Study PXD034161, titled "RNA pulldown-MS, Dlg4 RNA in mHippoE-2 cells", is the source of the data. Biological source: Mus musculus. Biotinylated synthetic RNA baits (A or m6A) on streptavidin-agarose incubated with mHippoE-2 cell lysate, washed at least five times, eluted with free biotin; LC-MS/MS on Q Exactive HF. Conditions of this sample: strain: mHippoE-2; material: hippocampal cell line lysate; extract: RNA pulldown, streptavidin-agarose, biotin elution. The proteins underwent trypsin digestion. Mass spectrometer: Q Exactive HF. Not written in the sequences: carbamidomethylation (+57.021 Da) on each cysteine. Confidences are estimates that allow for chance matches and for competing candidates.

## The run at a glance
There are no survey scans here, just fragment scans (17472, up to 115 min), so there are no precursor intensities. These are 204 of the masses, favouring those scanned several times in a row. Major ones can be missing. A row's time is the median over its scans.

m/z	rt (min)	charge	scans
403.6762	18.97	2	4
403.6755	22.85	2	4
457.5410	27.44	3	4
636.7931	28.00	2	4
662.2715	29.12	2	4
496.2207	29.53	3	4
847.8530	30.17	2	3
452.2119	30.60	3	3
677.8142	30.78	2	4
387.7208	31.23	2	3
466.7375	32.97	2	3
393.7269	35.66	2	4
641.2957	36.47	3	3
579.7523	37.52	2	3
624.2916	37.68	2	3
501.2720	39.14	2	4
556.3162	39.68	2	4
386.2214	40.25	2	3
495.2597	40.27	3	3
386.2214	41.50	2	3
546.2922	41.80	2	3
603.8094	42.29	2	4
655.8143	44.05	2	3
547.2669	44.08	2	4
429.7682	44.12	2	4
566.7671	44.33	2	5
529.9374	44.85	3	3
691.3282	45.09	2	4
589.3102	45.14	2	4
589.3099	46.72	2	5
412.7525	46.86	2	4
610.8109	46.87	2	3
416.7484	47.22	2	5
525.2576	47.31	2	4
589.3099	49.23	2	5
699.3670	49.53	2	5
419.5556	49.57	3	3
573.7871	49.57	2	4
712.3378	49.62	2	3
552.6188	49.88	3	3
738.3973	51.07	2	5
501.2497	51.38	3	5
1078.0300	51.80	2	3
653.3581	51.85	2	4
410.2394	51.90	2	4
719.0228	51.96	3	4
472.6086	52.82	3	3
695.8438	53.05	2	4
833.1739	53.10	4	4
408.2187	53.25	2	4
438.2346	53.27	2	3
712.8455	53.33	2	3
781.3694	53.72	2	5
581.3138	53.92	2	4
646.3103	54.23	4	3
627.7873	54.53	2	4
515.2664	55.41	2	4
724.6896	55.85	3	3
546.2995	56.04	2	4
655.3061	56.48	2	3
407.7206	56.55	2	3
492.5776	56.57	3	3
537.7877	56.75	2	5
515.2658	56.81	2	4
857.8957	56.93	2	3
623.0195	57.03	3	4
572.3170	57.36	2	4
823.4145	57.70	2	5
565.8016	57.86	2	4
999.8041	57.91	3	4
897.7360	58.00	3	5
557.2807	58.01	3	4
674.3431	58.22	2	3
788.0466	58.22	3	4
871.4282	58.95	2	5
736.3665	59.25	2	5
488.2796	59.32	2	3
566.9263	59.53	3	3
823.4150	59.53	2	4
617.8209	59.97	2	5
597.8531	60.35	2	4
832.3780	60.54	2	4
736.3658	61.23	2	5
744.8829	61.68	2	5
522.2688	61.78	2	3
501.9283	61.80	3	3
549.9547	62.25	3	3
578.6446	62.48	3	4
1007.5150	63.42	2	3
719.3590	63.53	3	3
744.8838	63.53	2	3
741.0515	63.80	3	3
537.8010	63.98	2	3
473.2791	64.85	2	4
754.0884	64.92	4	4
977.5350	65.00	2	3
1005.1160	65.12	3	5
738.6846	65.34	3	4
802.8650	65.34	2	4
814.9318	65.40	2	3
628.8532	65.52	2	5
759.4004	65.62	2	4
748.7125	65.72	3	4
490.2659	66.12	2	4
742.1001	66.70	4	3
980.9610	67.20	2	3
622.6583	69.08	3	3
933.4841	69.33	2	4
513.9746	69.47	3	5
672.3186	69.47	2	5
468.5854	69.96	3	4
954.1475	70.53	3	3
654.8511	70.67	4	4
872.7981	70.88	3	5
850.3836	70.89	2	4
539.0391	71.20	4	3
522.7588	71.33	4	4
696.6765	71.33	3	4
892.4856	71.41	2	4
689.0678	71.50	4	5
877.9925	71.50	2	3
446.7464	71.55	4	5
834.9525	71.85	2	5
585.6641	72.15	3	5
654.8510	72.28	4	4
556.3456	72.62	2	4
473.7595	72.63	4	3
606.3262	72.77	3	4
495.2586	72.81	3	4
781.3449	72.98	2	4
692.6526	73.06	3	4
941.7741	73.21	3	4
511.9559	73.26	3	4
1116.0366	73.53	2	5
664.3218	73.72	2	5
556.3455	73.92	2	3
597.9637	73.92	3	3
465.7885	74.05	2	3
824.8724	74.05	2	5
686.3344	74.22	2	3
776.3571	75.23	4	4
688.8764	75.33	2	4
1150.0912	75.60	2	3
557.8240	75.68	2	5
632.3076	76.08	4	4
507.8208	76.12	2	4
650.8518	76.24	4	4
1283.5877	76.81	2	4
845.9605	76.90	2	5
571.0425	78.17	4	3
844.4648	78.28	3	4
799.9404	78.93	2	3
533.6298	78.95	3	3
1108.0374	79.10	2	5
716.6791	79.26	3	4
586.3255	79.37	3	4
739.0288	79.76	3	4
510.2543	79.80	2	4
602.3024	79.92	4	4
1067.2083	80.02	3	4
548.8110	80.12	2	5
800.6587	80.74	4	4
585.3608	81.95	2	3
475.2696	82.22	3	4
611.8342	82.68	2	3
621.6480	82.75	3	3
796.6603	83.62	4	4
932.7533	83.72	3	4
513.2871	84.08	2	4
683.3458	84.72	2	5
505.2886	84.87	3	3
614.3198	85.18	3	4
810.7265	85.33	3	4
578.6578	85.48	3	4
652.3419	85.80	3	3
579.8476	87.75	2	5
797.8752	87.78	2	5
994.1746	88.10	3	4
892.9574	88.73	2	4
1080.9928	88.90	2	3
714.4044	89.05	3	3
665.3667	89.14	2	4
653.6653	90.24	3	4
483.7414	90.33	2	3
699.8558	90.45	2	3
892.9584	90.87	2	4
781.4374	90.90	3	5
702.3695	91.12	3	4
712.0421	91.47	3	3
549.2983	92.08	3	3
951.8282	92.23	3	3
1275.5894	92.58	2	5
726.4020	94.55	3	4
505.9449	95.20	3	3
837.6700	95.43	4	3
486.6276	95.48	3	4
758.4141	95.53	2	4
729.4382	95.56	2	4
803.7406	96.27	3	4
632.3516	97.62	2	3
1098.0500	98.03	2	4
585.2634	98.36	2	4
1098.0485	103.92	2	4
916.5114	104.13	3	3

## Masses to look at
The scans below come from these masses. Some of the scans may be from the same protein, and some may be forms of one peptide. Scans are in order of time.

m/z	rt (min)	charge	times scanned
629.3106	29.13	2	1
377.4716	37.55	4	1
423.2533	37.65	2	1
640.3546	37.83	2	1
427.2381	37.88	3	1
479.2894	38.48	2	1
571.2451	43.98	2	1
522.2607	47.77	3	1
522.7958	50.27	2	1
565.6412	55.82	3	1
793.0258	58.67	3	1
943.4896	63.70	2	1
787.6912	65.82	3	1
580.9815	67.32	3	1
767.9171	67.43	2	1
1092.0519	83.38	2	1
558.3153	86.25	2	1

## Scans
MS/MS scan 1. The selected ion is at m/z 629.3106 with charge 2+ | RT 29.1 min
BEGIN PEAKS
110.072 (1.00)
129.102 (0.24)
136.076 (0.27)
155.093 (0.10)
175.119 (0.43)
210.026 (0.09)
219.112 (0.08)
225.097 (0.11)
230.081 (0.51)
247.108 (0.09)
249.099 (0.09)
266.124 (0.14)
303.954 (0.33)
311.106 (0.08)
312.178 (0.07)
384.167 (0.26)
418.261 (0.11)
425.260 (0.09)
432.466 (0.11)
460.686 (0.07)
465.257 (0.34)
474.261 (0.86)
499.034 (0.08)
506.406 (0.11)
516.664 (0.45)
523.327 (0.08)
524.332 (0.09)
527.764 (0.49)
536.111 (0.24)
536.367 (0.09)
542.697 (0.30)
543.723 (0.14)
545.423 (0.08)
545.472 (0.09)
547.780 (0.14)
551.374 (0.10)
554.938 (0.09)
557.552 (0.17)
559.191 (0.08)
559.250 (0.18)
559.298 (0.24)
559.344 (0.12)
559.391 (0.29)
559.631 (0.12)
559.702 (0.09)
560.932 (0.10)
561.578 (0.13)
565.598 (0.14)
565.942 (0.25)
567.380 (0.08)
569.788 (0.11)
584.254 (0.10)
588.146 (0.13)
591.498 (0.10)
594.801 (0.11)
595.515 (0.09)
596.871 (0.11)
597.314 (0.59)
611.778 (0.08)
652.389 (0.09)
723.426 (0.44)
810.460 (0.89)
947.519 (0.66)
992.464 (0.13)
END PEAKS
Plausible peptides:
#1 YM(+15.99)HSAQVIHR (prob. 99%)
From: Mitogen-activated protein kinase 7 (Mapk7, Q9WVS8)
Assignments: 110.072 = Imm-H | 136.076 = Imm-Y | 175.119 = y(1) | 247.108 = b(2)-CH4SO | 311.106 = b(2) | 312.178 = y(2) | 384.167 = b(3)-CH4SO | 425.260 = y(3) | 465.257 = y(8)-H2O++ | 474.261 = y(8)++ | 524.332 = y(4) | 547.780 = y(9)++ | 597.314 = prec-CH4SO++ | 652.389 = y(5) | 723.426 = y(6) | 810.460 = y(7) | 947.519 = y(8)

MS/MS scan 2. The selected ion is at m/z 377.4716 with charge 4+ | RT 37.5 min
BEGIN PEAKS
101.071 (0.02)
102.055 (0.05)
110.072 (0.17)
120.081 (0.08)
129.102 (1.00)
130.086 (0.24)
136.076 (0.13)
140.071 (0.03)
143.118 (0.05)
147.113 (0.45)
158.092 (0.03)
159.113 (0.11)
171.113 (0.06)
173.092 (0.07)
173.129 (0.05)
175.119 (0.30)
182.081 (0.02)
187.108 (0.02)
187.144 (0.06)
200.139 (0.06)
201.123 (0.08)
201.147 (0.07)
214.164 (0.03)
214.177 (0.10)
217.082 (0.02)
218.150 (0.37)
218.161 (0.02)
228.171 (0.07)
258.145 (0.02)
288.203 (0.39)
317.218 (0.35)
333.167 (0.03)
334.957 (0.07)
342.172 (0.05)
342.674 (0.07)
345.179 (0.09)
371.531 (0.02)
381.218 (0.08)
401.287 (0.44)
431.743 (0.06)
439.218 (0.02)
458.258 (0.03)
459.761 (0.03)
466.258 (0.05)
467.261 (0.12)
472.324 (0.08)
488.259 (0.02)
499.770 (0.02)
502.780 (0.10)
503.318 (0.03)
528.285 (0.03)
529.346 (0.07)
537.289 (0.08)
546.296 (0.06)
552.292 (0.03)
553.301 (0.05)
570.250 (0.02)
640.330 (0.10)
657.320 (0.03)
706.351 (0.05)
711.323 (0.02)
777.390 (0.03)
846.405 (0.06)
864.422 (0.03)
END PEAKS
Plausible peptides:
#1 VKAEPVHTAASVVAK (prob. 99%)
From: Mitogen-activated protein kinase 7 (Mapk7, Q9WVS8)
Assignments: 102.055 = Imm-E | 110.072 = Imm-H | 129.102 = y(1)-H2O | 130.086 = y(1)-NH3 | 147.113 = y(1) | 159.113 = y(3)++ | 200.139 = y(2)-H2O | 201.123 = y(2)-NH3 | 218.150 = y(2) | 228.171 = b(2) | 258.145 = internal-ASV | 317.218 = y(3) | 381.218 = b(7)++ | 431.743 = b(8)++ | 458.258 = b(9)-H2O++ | 467.261 = b(9)++ | 502.780 = b(10)++ | 503.318 = y(5) | 537.289 = b(11)-H2O++ | 546.296 = b(11)++
Probable second peptide in the scan: LKDENGALIR, charge 3, m/z 376.88; its peaks: 175.119 = y(1) | 288.203 = y(2) | 401.287 = y(3) | 472.324 = y(4) | 529.346 = y(5) | 657.320 = b(6)

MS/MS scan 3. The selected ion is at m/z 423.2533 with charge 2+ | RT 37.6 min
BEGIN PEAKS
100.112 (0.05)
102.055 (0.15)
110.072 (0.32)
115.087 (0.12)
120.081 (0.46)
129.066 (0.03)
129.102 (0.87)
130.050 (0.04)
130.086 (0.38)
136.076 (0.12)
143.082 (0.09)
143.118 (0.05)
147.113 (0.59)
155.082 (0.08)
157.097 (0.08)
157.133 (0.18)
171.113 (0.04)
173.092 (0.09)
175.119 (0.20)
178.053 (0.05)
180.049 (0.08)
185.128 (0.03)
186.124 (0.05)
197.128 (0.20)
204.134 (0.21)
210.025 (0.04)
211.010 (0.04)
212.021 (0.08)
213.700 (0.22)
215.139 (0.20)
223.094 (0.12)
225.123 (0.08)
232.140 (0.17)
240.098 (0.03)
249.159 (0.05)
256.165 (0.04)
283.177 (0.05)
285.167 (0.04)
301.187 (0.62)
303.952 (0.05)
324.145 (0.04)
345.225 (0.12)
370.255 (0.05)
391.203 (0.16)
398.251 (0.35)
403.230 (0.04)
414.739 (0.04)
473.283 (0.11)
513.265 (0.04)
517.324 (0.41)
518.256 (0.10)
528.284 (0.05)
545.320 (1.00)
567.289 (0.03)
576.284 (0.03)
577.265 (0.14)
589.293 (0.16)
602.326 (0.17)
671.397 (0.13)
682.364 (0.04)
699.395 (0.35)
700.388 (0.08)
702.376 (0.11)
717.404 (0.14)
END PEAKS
Plausible peptides:
#1 RQLFPGK (prob. 75%)
From: Mitogen-activated protein kinase 7 (Mapk7, Q9WVS8), if the peptide is right
Assignments: 120.081 = Imm-F | 129.102 = y(1)-H2O | 130.086 = y(1)-NH3 | 147.113 = y(1) | 155.082 = internal-PG | 186.124 = y(2)-H2O | 204.134 = y(2) | 283.177 = y(3)-H2O | 285.167 = b(2) | 301.187 = y(3) | 370.255 = a(3) | 398.251 = b(3) | 414.739 = prec-NH3++ | 517.324 = a(4) | 545.320 = b(4) | 671.397 = a(6) | 682.364 = b(6)-NH3 | 699.395 = b(6)

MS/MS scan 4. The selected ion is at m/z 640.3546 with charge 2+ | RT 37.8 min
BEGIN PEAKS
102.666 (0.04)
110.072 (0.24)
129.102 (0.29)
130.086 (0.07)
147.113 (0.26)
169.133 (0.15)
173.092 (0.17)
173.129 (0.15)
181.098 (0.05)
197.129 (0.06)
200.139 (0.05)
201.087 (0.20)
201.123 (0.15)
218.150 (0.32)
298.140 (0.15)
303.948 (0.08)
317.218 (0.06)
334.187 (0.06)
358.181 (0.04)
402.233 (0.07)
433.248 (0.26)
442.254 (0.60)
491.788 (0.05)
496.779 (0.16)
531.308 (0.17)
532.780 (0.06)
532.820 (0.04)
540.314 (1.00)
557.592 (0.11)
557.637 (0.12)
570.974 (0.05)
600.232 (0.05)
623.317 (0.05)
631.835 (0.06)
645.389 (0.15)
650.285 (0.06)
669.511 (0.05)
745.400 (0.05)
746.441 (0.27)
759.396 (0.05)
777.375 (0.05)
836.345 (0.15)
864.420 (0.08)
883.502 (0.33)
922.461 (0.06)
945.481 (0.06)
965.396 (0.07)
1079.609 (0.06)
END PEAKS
Against scan 2, the neutral mass is about 227.16 Da lighter. Recurring here: that scan's y(1), y(2) and y(3).
Plausible peptides:
#1 AEPVHTAASVVAK (prob. 99%)
From: Mitogen-activated protein kinase 7 (Mapk7, Q9WVS8)
Assignments: 110.072 = Imm-H | 129.102 = y(1)-H2O | 130.086 = y(1)-NH3 | 147.113 = y(1) | 169.133 = internal-PV-CO | 173.092 = a(2) | 197.129 = internal-PV | 200.139 = y(2)-H2O | 201.087 = b(2) | 201.123 = y(2)-NH3 | 218.150 = y(2) | 298.140 = b(3) | 317.218 = y(3) | 334.187 = internal-PVH | 433.248 = y(9)-H2O++ | 442.254 = y(9)++ | 491.788 = y(10)++ | 531.308 = y(11)-H2O++ | 540.314 = y(11)++ | 631.835 = prec-NH3++ | 645.389 = y(7) | 746.441 = y(8) | 864.420 = b(9) | 883.502 = y(9) | 945.481 = b(10)-H2O

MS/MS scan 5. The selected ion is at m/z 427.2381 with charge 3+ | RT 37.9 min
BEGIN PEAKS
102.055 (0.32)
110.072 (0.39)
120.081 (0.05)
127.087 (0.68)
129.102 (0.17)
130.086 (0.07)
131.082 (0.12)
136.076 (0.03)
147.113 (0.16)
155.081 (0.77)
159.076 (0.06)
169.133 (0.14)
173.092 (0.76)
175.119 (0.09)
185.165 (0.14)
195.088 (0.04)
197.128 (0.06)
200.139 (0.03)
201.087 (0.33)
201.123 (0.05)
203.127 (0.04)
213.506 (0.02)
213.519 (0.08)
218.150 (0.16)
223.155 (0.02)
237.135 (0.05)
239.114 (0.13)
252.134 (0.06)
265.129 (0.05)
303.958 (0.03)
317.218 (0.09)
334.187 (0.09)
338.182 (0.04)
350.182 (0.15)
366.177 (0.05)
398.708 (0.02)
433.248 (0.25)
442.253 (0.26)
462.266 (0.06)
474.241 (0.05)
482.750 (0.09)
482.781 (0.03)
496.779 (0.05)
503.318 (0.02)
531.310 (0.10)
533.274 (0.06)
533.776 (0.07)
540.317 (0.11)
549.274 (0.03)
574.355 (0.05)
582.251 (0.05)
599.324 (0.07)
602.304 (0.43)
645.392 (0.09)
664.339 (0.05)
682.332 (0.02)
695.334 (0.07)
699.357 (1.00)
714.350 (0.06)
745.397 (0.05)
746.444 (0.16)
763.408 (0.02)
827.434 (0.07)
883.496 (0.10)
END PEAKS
The same neutral mass as scan 4, at another charge and at about the same time. Shared peaks include that scan's y(1), y(2), y(3), y(7), y(8), y(9), y(9)++ and y(11)++.
Plausible peptides:
#1 AEPVHTAASVVAK (prob. 99%)
From: Mitogen-activated protein kinase 7 (Mapk7, Q9WVS8)
Assignments: 102.055 = Imm-E | 110.072 = Imm-H | 129.102 = y(1)-H2O | 130.086 = y(1)-NH3 | 147.113 = y(1) | 173.092 = a(2) | 200.139 = y(2)-H2O | 201.087 = b(2) | 201.123 = y(2)-NH3 | 218.150 = y(2) | 317.218 = y(3) | 334.187 = internal-PVH | 338.182 = internal-VHT | 433.248 = y(9)-H2O++ | 442.253 = y(9)++ | 482.781 = y(10)-H2O++ | 503.318 = y(5) | 531.310 = y(11)-H2O++ | 540.317 = y(11)++ | 574.355 = y(6) | 645.392 = y(7) | 746.444 = y(8) | 883.496 = y(9)

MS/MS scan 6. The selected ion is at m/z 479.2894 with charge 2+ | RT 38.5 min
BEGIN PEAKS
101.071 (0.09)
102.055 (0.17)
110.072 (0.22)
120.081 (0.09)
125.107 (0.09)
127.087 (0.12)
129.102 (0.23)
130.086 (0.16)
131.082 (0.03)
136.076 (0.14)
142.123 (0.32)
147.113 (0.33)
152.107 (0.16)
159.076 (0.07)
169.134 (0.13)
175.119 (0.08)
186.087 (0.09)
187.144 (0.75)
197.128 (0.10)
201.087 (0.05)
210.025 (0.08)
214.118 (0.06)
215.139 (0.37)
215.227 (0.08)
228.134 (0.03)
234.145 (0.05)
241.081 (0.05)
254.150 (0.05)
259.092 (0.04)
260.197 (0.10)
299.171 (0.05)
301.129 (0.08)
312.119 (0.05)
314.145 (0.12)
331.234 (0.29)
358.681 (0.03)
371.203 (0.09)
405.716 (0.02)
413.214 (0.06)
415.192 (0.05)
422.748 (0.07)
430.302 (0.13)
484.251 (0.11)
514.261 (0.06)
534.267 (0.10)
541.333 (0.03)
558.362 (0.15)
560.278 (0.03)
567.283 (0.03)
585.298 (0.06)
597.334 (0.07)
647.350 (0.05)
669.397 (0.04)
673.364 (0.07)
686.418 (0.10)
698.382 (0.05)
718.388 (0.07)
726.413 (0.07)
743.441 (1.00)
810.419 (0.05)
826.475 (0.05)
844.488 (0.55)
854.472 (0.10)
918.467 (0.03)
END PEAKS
Plausible peptides:
#1 LTGQQVAIK (prob. 99%)
From: Mitogen-activated protein kinase 7 (Mapk7, Q9WVS8)
Assignments: 101.071 = Imm-Q | 129.102 = y(1)-H2O | 130.086 = y(1)-NH3 | 131.082 = internal-TG-CO | 147.113 = y(1) | 159.076 = internal-TG | 186.087 = internal-GQ | 187.144 = a(2) | 197.128 = b(2)-H2O | 215.139 = b(2) | 228.134 = internal-QV | 254.150 = b(3)-H2O | 260.197 = y(2) | 299.171 = internal-QVA | 314.145 = internal-GQQ | 331.234 = y(3) | 413.214 = internal-GQQV | 415.192 = internal-TGQQ | 422.748 = y(8)++ | 430.302 = y(4) | 541.333 = y(5)-NH3 | 558.362 = y(5) | 669.397 = y(6)-NH3 | 686.418 = y(6) | 698.382 = b(7) | 726.413 = y(7)-NH3 | 743.441 = y(7) | 826.475 = y(8)-H2O | 844.488 = y(8)

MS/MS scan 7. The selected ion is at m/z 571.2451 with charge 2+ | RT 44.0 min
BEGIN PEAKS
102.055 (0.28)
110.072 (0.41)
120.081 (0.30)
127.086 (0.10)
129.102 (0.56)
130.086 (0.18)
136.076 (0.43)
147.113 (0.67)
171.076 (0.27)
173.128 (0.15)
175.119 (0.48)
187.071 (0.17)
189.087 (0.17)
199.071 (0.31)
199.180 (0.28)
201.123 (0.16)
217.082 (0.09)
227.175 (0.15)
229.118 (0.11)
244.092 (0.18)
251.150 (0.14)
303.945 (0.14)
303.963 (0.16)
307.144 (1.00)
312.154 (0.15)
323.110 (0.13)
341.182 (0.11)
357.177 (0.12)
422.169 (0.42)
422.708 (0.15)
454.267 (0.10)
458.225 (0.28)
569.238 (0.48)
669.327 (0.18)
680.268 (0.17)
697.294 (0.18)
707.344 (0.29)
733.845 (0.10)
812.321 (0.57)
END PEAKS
Plausible peptides:
#1 ESLDQFDCK (prob. 99%)
From: Exportin-5 (Xpo5, Q924C1)
Assignments: 102.055 = a(1) | 120.081 = Imm-F | 129.102 = y(1)-H2O | 130.086 = y(1)-NH3 | 147.113 = y(1) | 173.128 = internal-SL-CO | 189.087 = a(2) | 199.071 = b(2)-H2O | 201.123 = internal-SL | 217.082 = b(2) | 229.118 = internal-LD | 244.092 = internal-DQ | 307.144 = y(2) | 312.154 = b(3)-H2O | 357.177 = internal-LDQ | 422.169 = y(3) | 569.238 = y(4) | 680.268 = y(5)-NH3 | 697.294 = y(5) | 812.321 = y(6)

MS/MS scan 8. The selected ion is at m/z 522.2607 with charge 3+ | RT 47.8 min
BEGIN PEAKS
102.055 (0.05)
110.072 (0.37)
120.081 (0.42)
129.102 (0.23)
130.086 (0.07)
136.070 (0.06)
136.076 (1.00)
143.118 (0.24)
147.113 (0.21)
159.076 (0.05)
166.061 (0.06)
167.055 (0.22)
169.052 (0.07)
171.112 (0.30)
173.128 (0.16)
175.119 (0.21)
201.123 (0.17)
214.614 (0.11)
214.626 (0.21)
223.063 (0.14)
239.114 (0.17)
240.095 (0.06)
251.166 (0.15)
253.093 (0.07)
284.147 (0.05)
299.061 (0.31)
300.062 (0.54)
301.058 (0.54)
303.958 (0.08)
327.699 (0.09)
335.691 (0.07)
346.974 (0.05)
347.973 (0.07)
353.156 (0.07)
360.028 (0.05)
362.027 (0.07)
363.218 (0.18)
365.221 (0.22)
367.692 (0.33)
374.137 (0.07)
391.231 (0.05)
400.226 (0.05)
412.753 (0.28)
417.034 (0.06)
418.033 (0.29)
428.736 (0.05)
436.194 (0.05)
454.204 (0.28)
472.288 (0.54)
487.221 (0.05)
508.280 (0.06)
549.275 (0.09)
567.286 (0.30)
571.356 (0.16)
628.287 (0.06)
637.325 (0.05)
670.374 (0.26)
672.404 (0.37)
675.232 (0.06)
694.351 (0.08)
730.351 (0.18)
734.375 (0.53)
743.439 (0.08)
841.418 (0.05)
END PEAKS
Plausible peptides:
#1 THNTLYTPEM(+15.99)LTK (prob. 99%)
From: Exportin-5 (Xpo5, Q924C1)
Assignments: 102.055 = Imm-E | 110.072 = Imm-H | 129.102 = y(1)-H2O | 130.086 = y(1)-NH3 | 136.076 = Imm-Y | 147.113 = y(1) | 239.114 = b(2) | 284.147 = b(5)++ | 335.691 = y(6)-CH4SO++ | 353.156 = b(3) | 367.692 = y(6)++ | 374.137 = internal-PEM(+15.99) | 436.194 = b(4)-H2O | 454.204 = b(4) | 487.221 = internal-PEM(+15.99)L | 508.280 = y(4) | 549.275 = b(5)-H2O | 567.286 = b(5) | 637.325 = y(5) | 670.374 = y(6)-CH4SO | 730.351 = b(6) | 734.375 = y(6)

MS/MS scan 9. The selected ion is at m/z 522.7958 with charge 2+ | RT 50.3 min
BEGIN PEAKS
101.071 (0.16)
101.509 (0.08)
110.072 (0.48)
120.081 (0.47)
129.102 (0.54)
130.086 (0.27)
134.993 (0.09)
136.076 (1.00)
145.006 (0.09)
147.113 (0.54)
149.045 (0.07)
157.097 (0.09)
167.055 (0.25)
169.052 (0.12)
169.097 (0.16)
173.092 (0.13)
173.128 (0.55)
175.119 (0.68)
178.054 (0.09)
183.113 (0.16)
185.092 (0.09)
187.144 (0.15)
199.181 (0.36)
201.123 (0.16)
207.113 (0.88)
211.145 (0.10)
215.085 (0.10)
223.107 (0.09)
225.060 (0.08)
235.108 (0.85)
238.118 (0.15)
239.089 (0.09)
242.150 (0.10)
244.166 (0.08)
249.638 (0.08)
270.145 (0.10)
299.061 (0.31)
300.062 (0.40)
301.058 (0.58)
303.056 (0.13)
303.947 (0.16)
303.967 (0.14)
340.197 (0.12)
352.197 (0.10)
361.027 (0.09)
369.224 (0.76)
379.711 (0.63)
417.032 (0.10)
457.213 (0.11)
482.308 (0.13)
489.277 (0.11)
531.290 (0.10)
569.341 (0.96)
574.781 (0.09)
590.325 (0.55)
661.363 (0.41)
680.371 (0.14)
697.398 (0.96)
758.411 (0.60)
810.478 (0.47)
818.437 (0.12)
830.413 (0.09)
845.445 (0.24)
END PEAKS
Plausible peptides:
#1 AYIQSLPPR (prob. 99%)
From: Mitogen-activated protein kinase 7 (Mapk7, Q9WVS8)
Assignments: 101.071 = Imm-Q | 136.076 = Imm-Y | 175.119 = y(1) | 207.113 = a(2) | 235.108 = b(2) | 340.197 = y(6)-H2O++ | 352.197 = y(3)-NH3 | 369.224 = y(3) | 482.308 = y(4) | 569.341 = y(5) | 680.371 = y(6)-NH3 | 697.398 = y(6) | 810.478 = y(7)

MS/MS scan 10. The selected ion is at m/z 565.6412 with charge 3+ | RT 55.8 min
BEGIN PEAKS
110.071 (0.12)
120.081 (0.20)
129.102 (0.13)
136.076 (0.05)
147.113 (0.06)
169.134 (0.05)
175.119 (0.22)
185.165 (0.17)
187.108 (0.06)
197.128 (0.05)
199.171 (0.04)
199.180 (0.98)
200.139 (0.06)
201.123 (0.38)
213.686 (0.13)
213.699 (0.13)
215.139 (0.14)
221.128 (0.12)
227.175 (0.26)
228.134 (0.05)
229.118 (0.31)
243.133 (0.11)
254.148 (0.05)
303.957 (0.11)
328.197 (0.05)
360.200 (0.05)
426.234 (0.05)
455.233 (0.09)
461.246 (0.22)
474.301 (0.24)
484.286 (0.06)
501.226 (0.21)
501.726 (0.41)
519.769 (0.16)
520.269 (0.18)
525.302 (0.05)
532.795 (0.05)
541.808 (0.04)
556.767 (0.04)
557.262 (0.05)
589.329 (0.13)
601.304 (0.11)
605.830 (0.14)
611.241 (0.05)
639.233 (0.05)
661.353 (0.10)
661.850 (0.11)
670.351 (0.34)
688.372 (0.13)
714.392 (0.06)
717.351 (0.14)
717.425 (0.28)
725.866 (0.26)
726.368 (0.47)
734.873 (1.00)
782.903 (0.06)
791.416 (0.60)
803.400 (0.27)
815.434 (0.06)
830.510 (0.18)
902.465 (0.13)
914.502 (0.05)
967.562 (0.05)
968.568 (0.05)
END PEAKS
Plausible peptides:
#1 ILEEENHIKDVLSR (prob. 99%)
From: Exportin-5 (Xpo5, Q924C1)
Assignments: 110.071 = Imm-H | 175.119 = y(1) | 199.180 = a(2) | 201.123 = internal-LS | 215.139 = internal-LE-CO | 227.175 = b(2) | 243.133 = internal-LE | 474.301 = y(4) | 484.286 = y(8)++ | 532.795 = y(9)-NH3++ | 589.329 = y(5) | 605.830 = y(10)++ | 670.351 = y(11)++ | 717.425 = y(6) | 725.866 = y(12)-H2O++ | 734.873 = y(12)++ | 782.903 = y(13)-NH3++ | 791.416 = y(13)++ | 830.510 = y(7) | 967.562 = y(8) | 968.568 = y(8) isotope

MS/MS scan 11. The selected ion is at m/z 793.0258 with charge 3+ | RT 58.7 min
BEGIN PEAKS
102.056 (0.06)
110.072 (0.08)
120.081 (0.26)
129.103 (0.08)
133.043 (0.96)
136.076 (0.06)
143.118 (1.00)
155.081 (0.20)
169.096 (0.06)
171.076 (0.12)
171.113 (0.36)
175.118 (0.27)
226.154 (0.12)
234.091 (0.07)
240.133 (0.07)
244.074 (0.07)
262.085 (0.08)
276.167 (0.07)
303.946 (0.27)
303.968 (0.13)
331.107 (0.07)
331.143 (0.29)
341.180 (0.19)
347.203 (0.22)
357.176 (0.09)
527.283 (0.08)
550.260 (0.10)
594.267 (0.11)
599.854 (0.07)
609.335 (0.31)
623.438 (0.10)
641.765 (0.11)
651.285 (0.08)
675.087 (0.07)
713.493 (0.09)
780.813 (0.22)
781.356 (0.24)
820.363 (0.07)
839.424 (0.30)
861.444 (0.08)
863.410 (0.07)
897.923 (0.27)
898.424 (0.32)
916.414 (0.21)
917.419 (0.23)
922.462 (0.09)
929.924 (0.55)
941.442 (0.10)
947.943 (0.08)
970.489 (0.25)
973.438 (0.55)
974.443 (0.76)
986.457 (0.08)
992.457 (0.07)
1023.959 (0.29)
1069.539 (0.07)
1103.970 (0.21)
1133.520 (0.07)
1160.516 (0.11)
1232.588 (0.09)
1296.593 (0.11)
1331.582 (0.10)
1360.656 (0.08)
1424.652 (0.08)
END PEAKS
Plausible peptides:
#1 GLCTSPAEHQYFM(+15.99)TEYVATR (prob. 99%)
From: Mitogen-activated protein kinase 7 (Mapk7, Q9WVS8)
Assignments: 102.056 = Imm-E | 110.072 = Imm-H | 120.081 = Imm-F | 133.043 = Imm-C(cam) | 136.076 = Imm-Y | 143.118 = a(2) | 169.096 = internal-PA | 171.113 = b(2) | 175.118 = y(1) | 234.091 = internal-CT-CO | 244.074 = internal-CT-H2O | 262.085 = internal-CT | 276.167 = y(2) | 331.143 = b(3) | 347.203 = y(3) | 357.176 = internal-TSPA | 609.335 = y(5) | 781.356 = y(12)++ | 839.424 = y(7) | 897.923 = y(15)-CH4SO++ | 898.424 = y(15)-CH4SO++ isotope | 922.462 = y(8)-CH4SO | 929.924 = y(15)++ | 941.442 = y(16)-CH4SO++ | 973.438 = y(16)++ | 986.457 = y(8) | 1023.959 = y(17)++ | 1103.970 = y(18)++ | 1133.520 = y(9) | 1160.516 = y(19)++ | 1232.588 = y(10)-CH4SO | 1296.593 = y(10) | 1360.656 = y(11)-CH4SO | 1424.652 = y(11)

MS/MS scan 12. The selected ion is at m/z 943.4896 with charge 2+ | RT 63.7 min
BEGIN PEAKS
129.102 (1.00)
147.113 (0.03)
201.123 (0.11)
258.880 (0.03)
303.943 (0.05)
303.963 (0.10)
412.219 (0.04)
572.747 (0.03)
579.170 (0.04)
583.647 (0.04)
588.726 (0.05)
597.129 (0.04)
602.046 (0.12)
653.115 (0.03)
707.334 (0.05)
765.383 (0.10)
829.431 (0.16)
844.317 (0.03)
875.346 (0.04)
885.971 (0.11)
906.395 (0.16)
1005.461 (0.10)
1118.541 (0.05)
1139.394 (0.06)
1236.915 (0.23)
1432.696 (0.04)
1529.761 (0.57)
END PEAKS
Plausible peptides:
#1 DLKPSNLLVNENCELK (prob. 99%)
From: Mitogen-activated protein kinase 7 (Mapk7, Q9WVS8)
Assignments: 129.102 = y(1)-H2O | 147.113 = y(1) | 201.123 = a(2) | 412.219 = internal-PSNL | 765.383 = y(13)++ | 829.431 = y(14)++ | 885.971 = y(15)++ | 906.395 = y(7) | 1005.461 = y(8) | 1118.541 = y(9) | 1432.696 = y(12) | 1529.761 = y(13)

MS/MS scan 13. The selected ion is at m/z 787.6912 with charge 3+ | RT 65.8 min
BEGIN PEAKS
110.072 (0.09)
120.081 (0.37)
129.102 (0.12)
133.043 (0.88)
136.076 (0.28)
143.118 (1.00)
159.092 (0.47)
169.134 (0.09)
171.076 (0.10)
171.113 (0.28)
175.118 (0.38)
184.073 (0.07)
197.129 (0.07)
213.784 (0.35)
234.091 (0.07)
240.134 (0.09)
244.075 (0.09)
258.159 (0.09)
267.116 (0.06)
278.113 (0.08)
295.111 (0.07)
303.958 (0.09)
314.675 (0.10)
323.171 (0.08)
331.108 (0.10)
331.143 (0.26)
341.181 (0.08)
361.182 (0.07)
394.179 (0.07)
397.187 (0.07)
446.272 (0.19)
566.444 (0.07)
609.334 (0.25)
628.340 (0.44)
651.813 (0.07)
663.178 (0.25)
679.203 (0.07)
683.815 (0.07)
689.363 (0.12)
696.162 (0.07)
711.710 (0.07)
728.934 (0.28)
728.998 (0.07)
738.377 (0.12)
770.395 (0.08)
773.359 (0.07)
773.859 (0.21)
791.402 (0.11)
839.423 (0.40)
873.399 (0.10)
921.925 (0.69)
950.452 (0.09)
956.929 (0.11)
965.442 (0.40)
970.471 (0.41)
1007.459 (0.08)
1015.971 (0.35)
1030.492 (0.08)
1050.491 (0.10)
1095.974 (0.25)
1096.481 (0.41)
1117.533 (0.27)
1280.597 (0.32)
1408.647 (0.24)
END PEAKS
Relative to scan 11, the neutral mass is about 16.00 Da lighter. The peaks in common include scan 11's b(2), b(3), y(1), y(5) and y(7). Moved by the same mass, divided by the ion's charge: scan 11's y(8) to 970.471, y(9) to 1117.533, y(10) to 1280.597, y(11) to 1408.647, y(12)++ to 773.359.
Plausible peptides:
#1 GLCTSPAEHQYFMTEYVATR (prob. 99%)
From: Mitogen-activated protein kinase 7 (Mapk7, Q9WVS8)
Assignments: 110.072 = Imm-H | 120.081 = Imm-F | 133.043 = Imm-C(cam) | 136.076 = Imm-Y | 143.118 = a(2) | 171.113 = b(2) | 175.118 = y(1) | 331.143 = b(3) | 361.182 = y(6)-NH3++ | 446.272 = y(4) | 609.334 = y(5) | 738.377 = y(6) | 773.359 = y(12)++ | 839.423 = y(7) | 873.399 = y(14)++ | 921.925 = y(15)++ | 956.929 = y(16)-NH3++ | 965.442 = y(16)++ | 970.471 = y(8) | 1007.459 = y(17)-NH3++ | 1015.971 = y(17)++ | 1095.974 = y(18)++ | 1096.481 = y(18)++ isotope | 1117.533 = y(9) | 1280.597 = y(10) | 1408.647 = y(11)

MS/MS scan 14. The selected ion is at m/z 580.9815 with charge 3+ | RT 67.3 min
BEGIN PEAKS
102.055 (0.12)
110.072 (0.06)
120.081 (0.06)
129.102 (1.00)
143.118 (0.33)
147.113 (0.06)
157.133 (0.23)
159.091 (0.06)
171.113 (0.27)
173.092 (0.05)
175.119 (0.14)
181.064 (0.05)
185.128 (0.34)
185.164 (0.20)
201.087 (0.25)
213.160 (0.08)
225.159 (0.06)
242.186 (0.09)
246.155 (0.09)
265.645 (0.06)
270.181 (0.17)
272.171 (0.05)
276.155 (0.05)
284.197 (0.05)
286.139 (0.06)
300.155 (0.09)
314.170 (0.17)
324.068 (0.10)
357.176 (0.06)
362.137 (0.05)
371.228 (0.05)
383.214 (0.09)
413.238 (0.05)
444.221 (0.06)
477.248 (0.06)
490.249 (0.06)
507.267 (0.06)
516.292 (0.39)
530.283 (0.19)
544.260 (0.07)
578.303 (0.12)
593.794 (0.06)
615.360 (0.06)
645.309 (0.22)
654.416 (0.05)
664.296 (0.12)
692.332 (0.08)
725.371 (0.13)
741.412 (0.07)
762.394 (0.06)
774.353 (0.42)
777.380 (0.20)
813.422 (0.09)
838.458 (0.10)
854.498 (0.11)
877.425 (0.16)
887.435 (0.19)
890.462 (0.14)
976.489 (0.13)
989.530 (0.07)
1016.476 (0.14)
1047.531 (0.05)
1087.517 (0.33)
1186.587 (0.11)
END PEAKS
Plausible peptides:
#1 IKEAIVAEIEDFHAR (prob. 99%)
From: Mitogen-activated protein kinase 7 (Mapk7, Q9WVS8)
Assignments: 102.055 = Imm-E | 110.072 = Imm-H | 120.081 = Imm-F | 175.119 = y(1) | 225.159 = b(2)-NH3 | 242.186 = b(2) | 246.155 = y(2) | 265.645 = y(4)++ | 284.197 = internal-AIV | 300.155 = internal-VAE | 314.170 = internal-EAI | 371.228 = b(3) | 383.214 = y(3) | 413.238 = internal-EAIV | 444.221 = y(7)++ | 530.283 = y(4) | 544.260 = y(9)++ | 593.794 = y(10)++ | 645.309 = y(5) | 654.416 = b(6) | 774.353 = y(6) | 854.498 = b(8) | 887.435 = y(7) | 1016.476 = y(8) | 1087.517 = y(9) | 1186.587 = y(10)

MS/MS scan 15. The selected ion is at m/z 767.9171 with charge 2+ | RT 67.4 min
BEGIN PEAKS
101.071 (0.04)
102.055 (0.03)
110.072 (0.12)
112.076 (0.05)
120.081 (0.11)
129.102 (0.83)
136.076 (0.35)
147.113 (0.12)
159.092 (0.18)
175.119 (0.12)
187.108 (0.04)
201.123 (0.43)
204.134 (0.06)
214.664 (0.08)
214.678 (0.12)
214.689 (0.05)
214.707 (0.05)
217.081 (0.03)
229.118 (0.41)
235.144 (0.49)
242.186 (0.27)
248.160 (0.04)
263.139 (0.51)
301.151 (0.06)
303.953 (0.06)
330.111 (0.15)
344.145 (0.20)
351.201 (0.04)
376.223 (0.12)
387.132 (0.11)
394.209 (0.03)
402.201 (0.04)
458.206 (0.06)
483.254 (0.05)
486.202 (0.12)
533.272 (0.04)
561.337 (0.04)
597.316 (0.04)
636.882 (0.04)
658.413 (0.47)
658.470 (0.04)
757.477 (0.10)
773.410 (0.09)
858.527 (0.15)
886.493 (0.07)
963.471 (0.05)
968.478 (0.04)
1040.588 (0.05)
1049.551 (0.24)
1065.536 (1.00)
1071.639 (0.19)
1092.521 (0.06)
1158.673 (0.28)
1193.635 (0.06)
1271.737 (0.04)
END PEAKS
Plausible peptides:
#1 DILKPTVPYGEFR (prob. 90%)
From: Mitogen-activated protein kinase 7 (Mapk7, Q9WVS8)
Assignments: 102.055 = Imm-E | 120.081 = Imm-F | 136.076 = Imm-Y | 175.119 = y(1) | 201.123 = a(2) | 229.118 = b(2) | 533.272 = y(9)++ | 597.316 = y(10)++ | 968.478 = y(8) | 1065.536 = y(9) | 1193.635 = y(10)
Probable second peptide in the scan: DLDVEGTDEPIFGK, charge 2, m/z 767.87; its peaks: 147.113 = y(1) | 204.134 = y(2) | 344.145 = b(3) | 351.201 = y(3) | 561.337 = y(5) | 963.471 = y(9) | 1092.521 = y(10)

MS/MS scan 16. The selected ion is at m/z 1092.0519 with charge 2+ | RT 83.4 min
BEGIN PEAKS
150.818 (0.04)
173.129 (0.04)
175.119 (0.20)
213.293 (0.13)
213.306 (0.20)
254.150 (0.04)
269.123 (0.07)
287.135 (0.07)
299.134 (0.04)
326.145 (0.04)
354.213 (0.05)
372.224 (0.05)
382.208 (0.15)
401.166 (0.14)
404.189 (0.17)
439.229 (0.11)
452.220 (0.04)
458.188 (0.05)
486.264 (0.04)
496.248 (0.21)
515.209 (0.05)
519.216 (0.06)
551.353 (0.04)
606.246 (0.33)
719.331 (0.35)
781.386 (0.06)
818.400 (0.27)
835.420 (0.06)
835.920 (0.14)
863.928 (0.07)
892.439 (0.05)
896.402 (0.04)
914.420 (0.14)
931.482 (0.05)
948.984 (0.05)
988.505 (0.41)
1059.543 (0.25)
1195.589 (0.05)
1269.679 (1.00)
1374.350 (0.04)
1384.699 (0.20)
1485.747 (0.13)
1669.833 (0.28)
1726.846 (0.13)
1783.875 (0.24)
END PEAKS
Plausible peptides:
#1 GAGTLGGPSTDPLAGLVLSDNDR (prob. 99%)
From: Mitogen-activated protein kinase 7 (Mapk7, Q9WVS8)
Assignments: 175.119 = y(1) | 269.123 = b(4)-H2O | 287.135 = b(4) | 299.134 = internal-GGPS | 382.208 = b(5)-H2O | 401.166 = internal-PSTD | 404.189 = y(3) | 439.229 = b(6)-H2O | 496.248 = b(7)-H2O | 519.216 = y(4) | 551.353 = internal-PLAGLV | 606.246 = y(5) | 719.331 = y(6) | 781.386 = b(10)-H2O | 818.400 = y(7) | 835.420 = y(16)++ | 863.928 = y(17)++ | 892.439 = y(18)++ | 896.402 = b(11)-H2O | 914.420 = b(11) | 931.482 = y(8) | 948.984 = y(19)++ | 988.505 = y(9) | 1059.543 = y(10) | 1195.589 = b(14) | 1269.679 = y(12) | 1384.699 = y(13) | 1485.747 = y(14) | 1669.833 = y(16) | 1726.846 = y(17) | 1783.875 = y(18)

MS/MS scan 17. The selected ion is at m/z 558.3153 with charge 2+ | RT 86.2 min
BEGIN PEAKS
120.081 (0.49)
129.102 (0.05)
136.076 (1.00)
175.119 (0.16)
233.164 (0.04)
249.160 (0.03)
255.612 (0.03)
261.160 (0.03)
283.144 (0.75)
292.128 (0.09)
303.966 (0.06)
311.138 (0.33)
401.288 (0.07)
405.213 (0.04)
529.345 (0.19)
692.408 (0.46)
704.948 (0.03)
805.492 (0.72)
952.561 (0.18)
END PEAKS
Plausible peptides:
#1 YFLYQLLR (prob. 85%)
#2 YFLYQILR (prob. 10%)
The I/L forms fit the peaks equally well.
From: Mitogen-activated protein kinase 7 (Mapk7, Q9WVS8) (or a close relative)
Assignments for the first candidate: 120.081 = Imm-F | 136.076 = Imm-Y | 175.119 = y(1) | 233.164 = internal-FL-CO | 261.160 = internal-FL | 283.144 = a(2) | 292.128 = internal-YQ | 311.138 = b(2) | 401.288 = y(3) | 405.213 = internal-LYQ | 529.345 = y(4) | 692.408 = y(5) | 805.492 = y(6) | 952.561 = y(7)

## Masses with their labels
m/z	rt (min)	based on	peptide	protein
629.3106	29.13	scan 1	YM(+15.99)HSAQVIHR	Mapk7
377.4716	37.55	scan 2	VKAEPVHTAASVVAK	Mapk7
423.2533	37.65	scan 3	RQLFPGK (uncertain)	Mapk7, if the peptide is right
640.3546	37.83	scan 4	AEPVHTAASVVAK	Mapk7
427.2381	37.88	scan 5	AEPVHTAASVVAK	Mapk7
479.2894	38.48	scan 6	LTGQQVAIK	Mapk7
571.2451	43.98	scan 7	ESLDQFDCK	Xpo5
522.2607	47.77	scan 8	THNTLYTPEM(+15.99)LTK	Xpo5
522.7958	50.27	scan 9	AYIQSLPPR	Mapk7
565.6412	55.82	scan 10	ILEEENHIKDVLSR	Xpo5
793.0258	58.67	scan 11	GLCTSPAEHQYFM(+15.99)TEYVATR	Mapk7
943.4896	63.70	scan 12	DLKPSNLLVNENCELK	Mapk7
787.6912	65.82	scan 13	GLCTSPAEHQYFMTEYVATR	Mapk7
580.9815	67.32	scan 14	IKEAIVAEIEDFHAR	Mapk7
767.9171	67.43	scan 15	DILKPTVPYGEFR	Mapk7
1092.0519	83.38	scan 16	GAGTLGGPSTDPLAGLVLSDNDR	Mapk7
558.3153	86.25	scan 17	YFLYQLLR	Mapk7 (or a close relative)

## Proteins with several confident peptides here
- Scans 1, 2, 4, 5, 6, 9, 11, 12, 13, 14, 15, 16 and 17: 11 peptides of Mitogen-activated protein kinase 7 (Mapk7, Q9WVS8). These scans cover residues 21-35, 76-84, 119-131, 161-168, 172-197, 206-225, 296-304, 377-391 and 544-566 of its 806 residues. 1 of the peptides could also come from a close relative. Scan 3 may belong here too.
- Scans 7, 8 and 10: 3 peptides of Exportin-5 (Xpo5, Q924C1). These scans cover residues 105-118, 782-794 and 1124-1132 of its 1204 residues.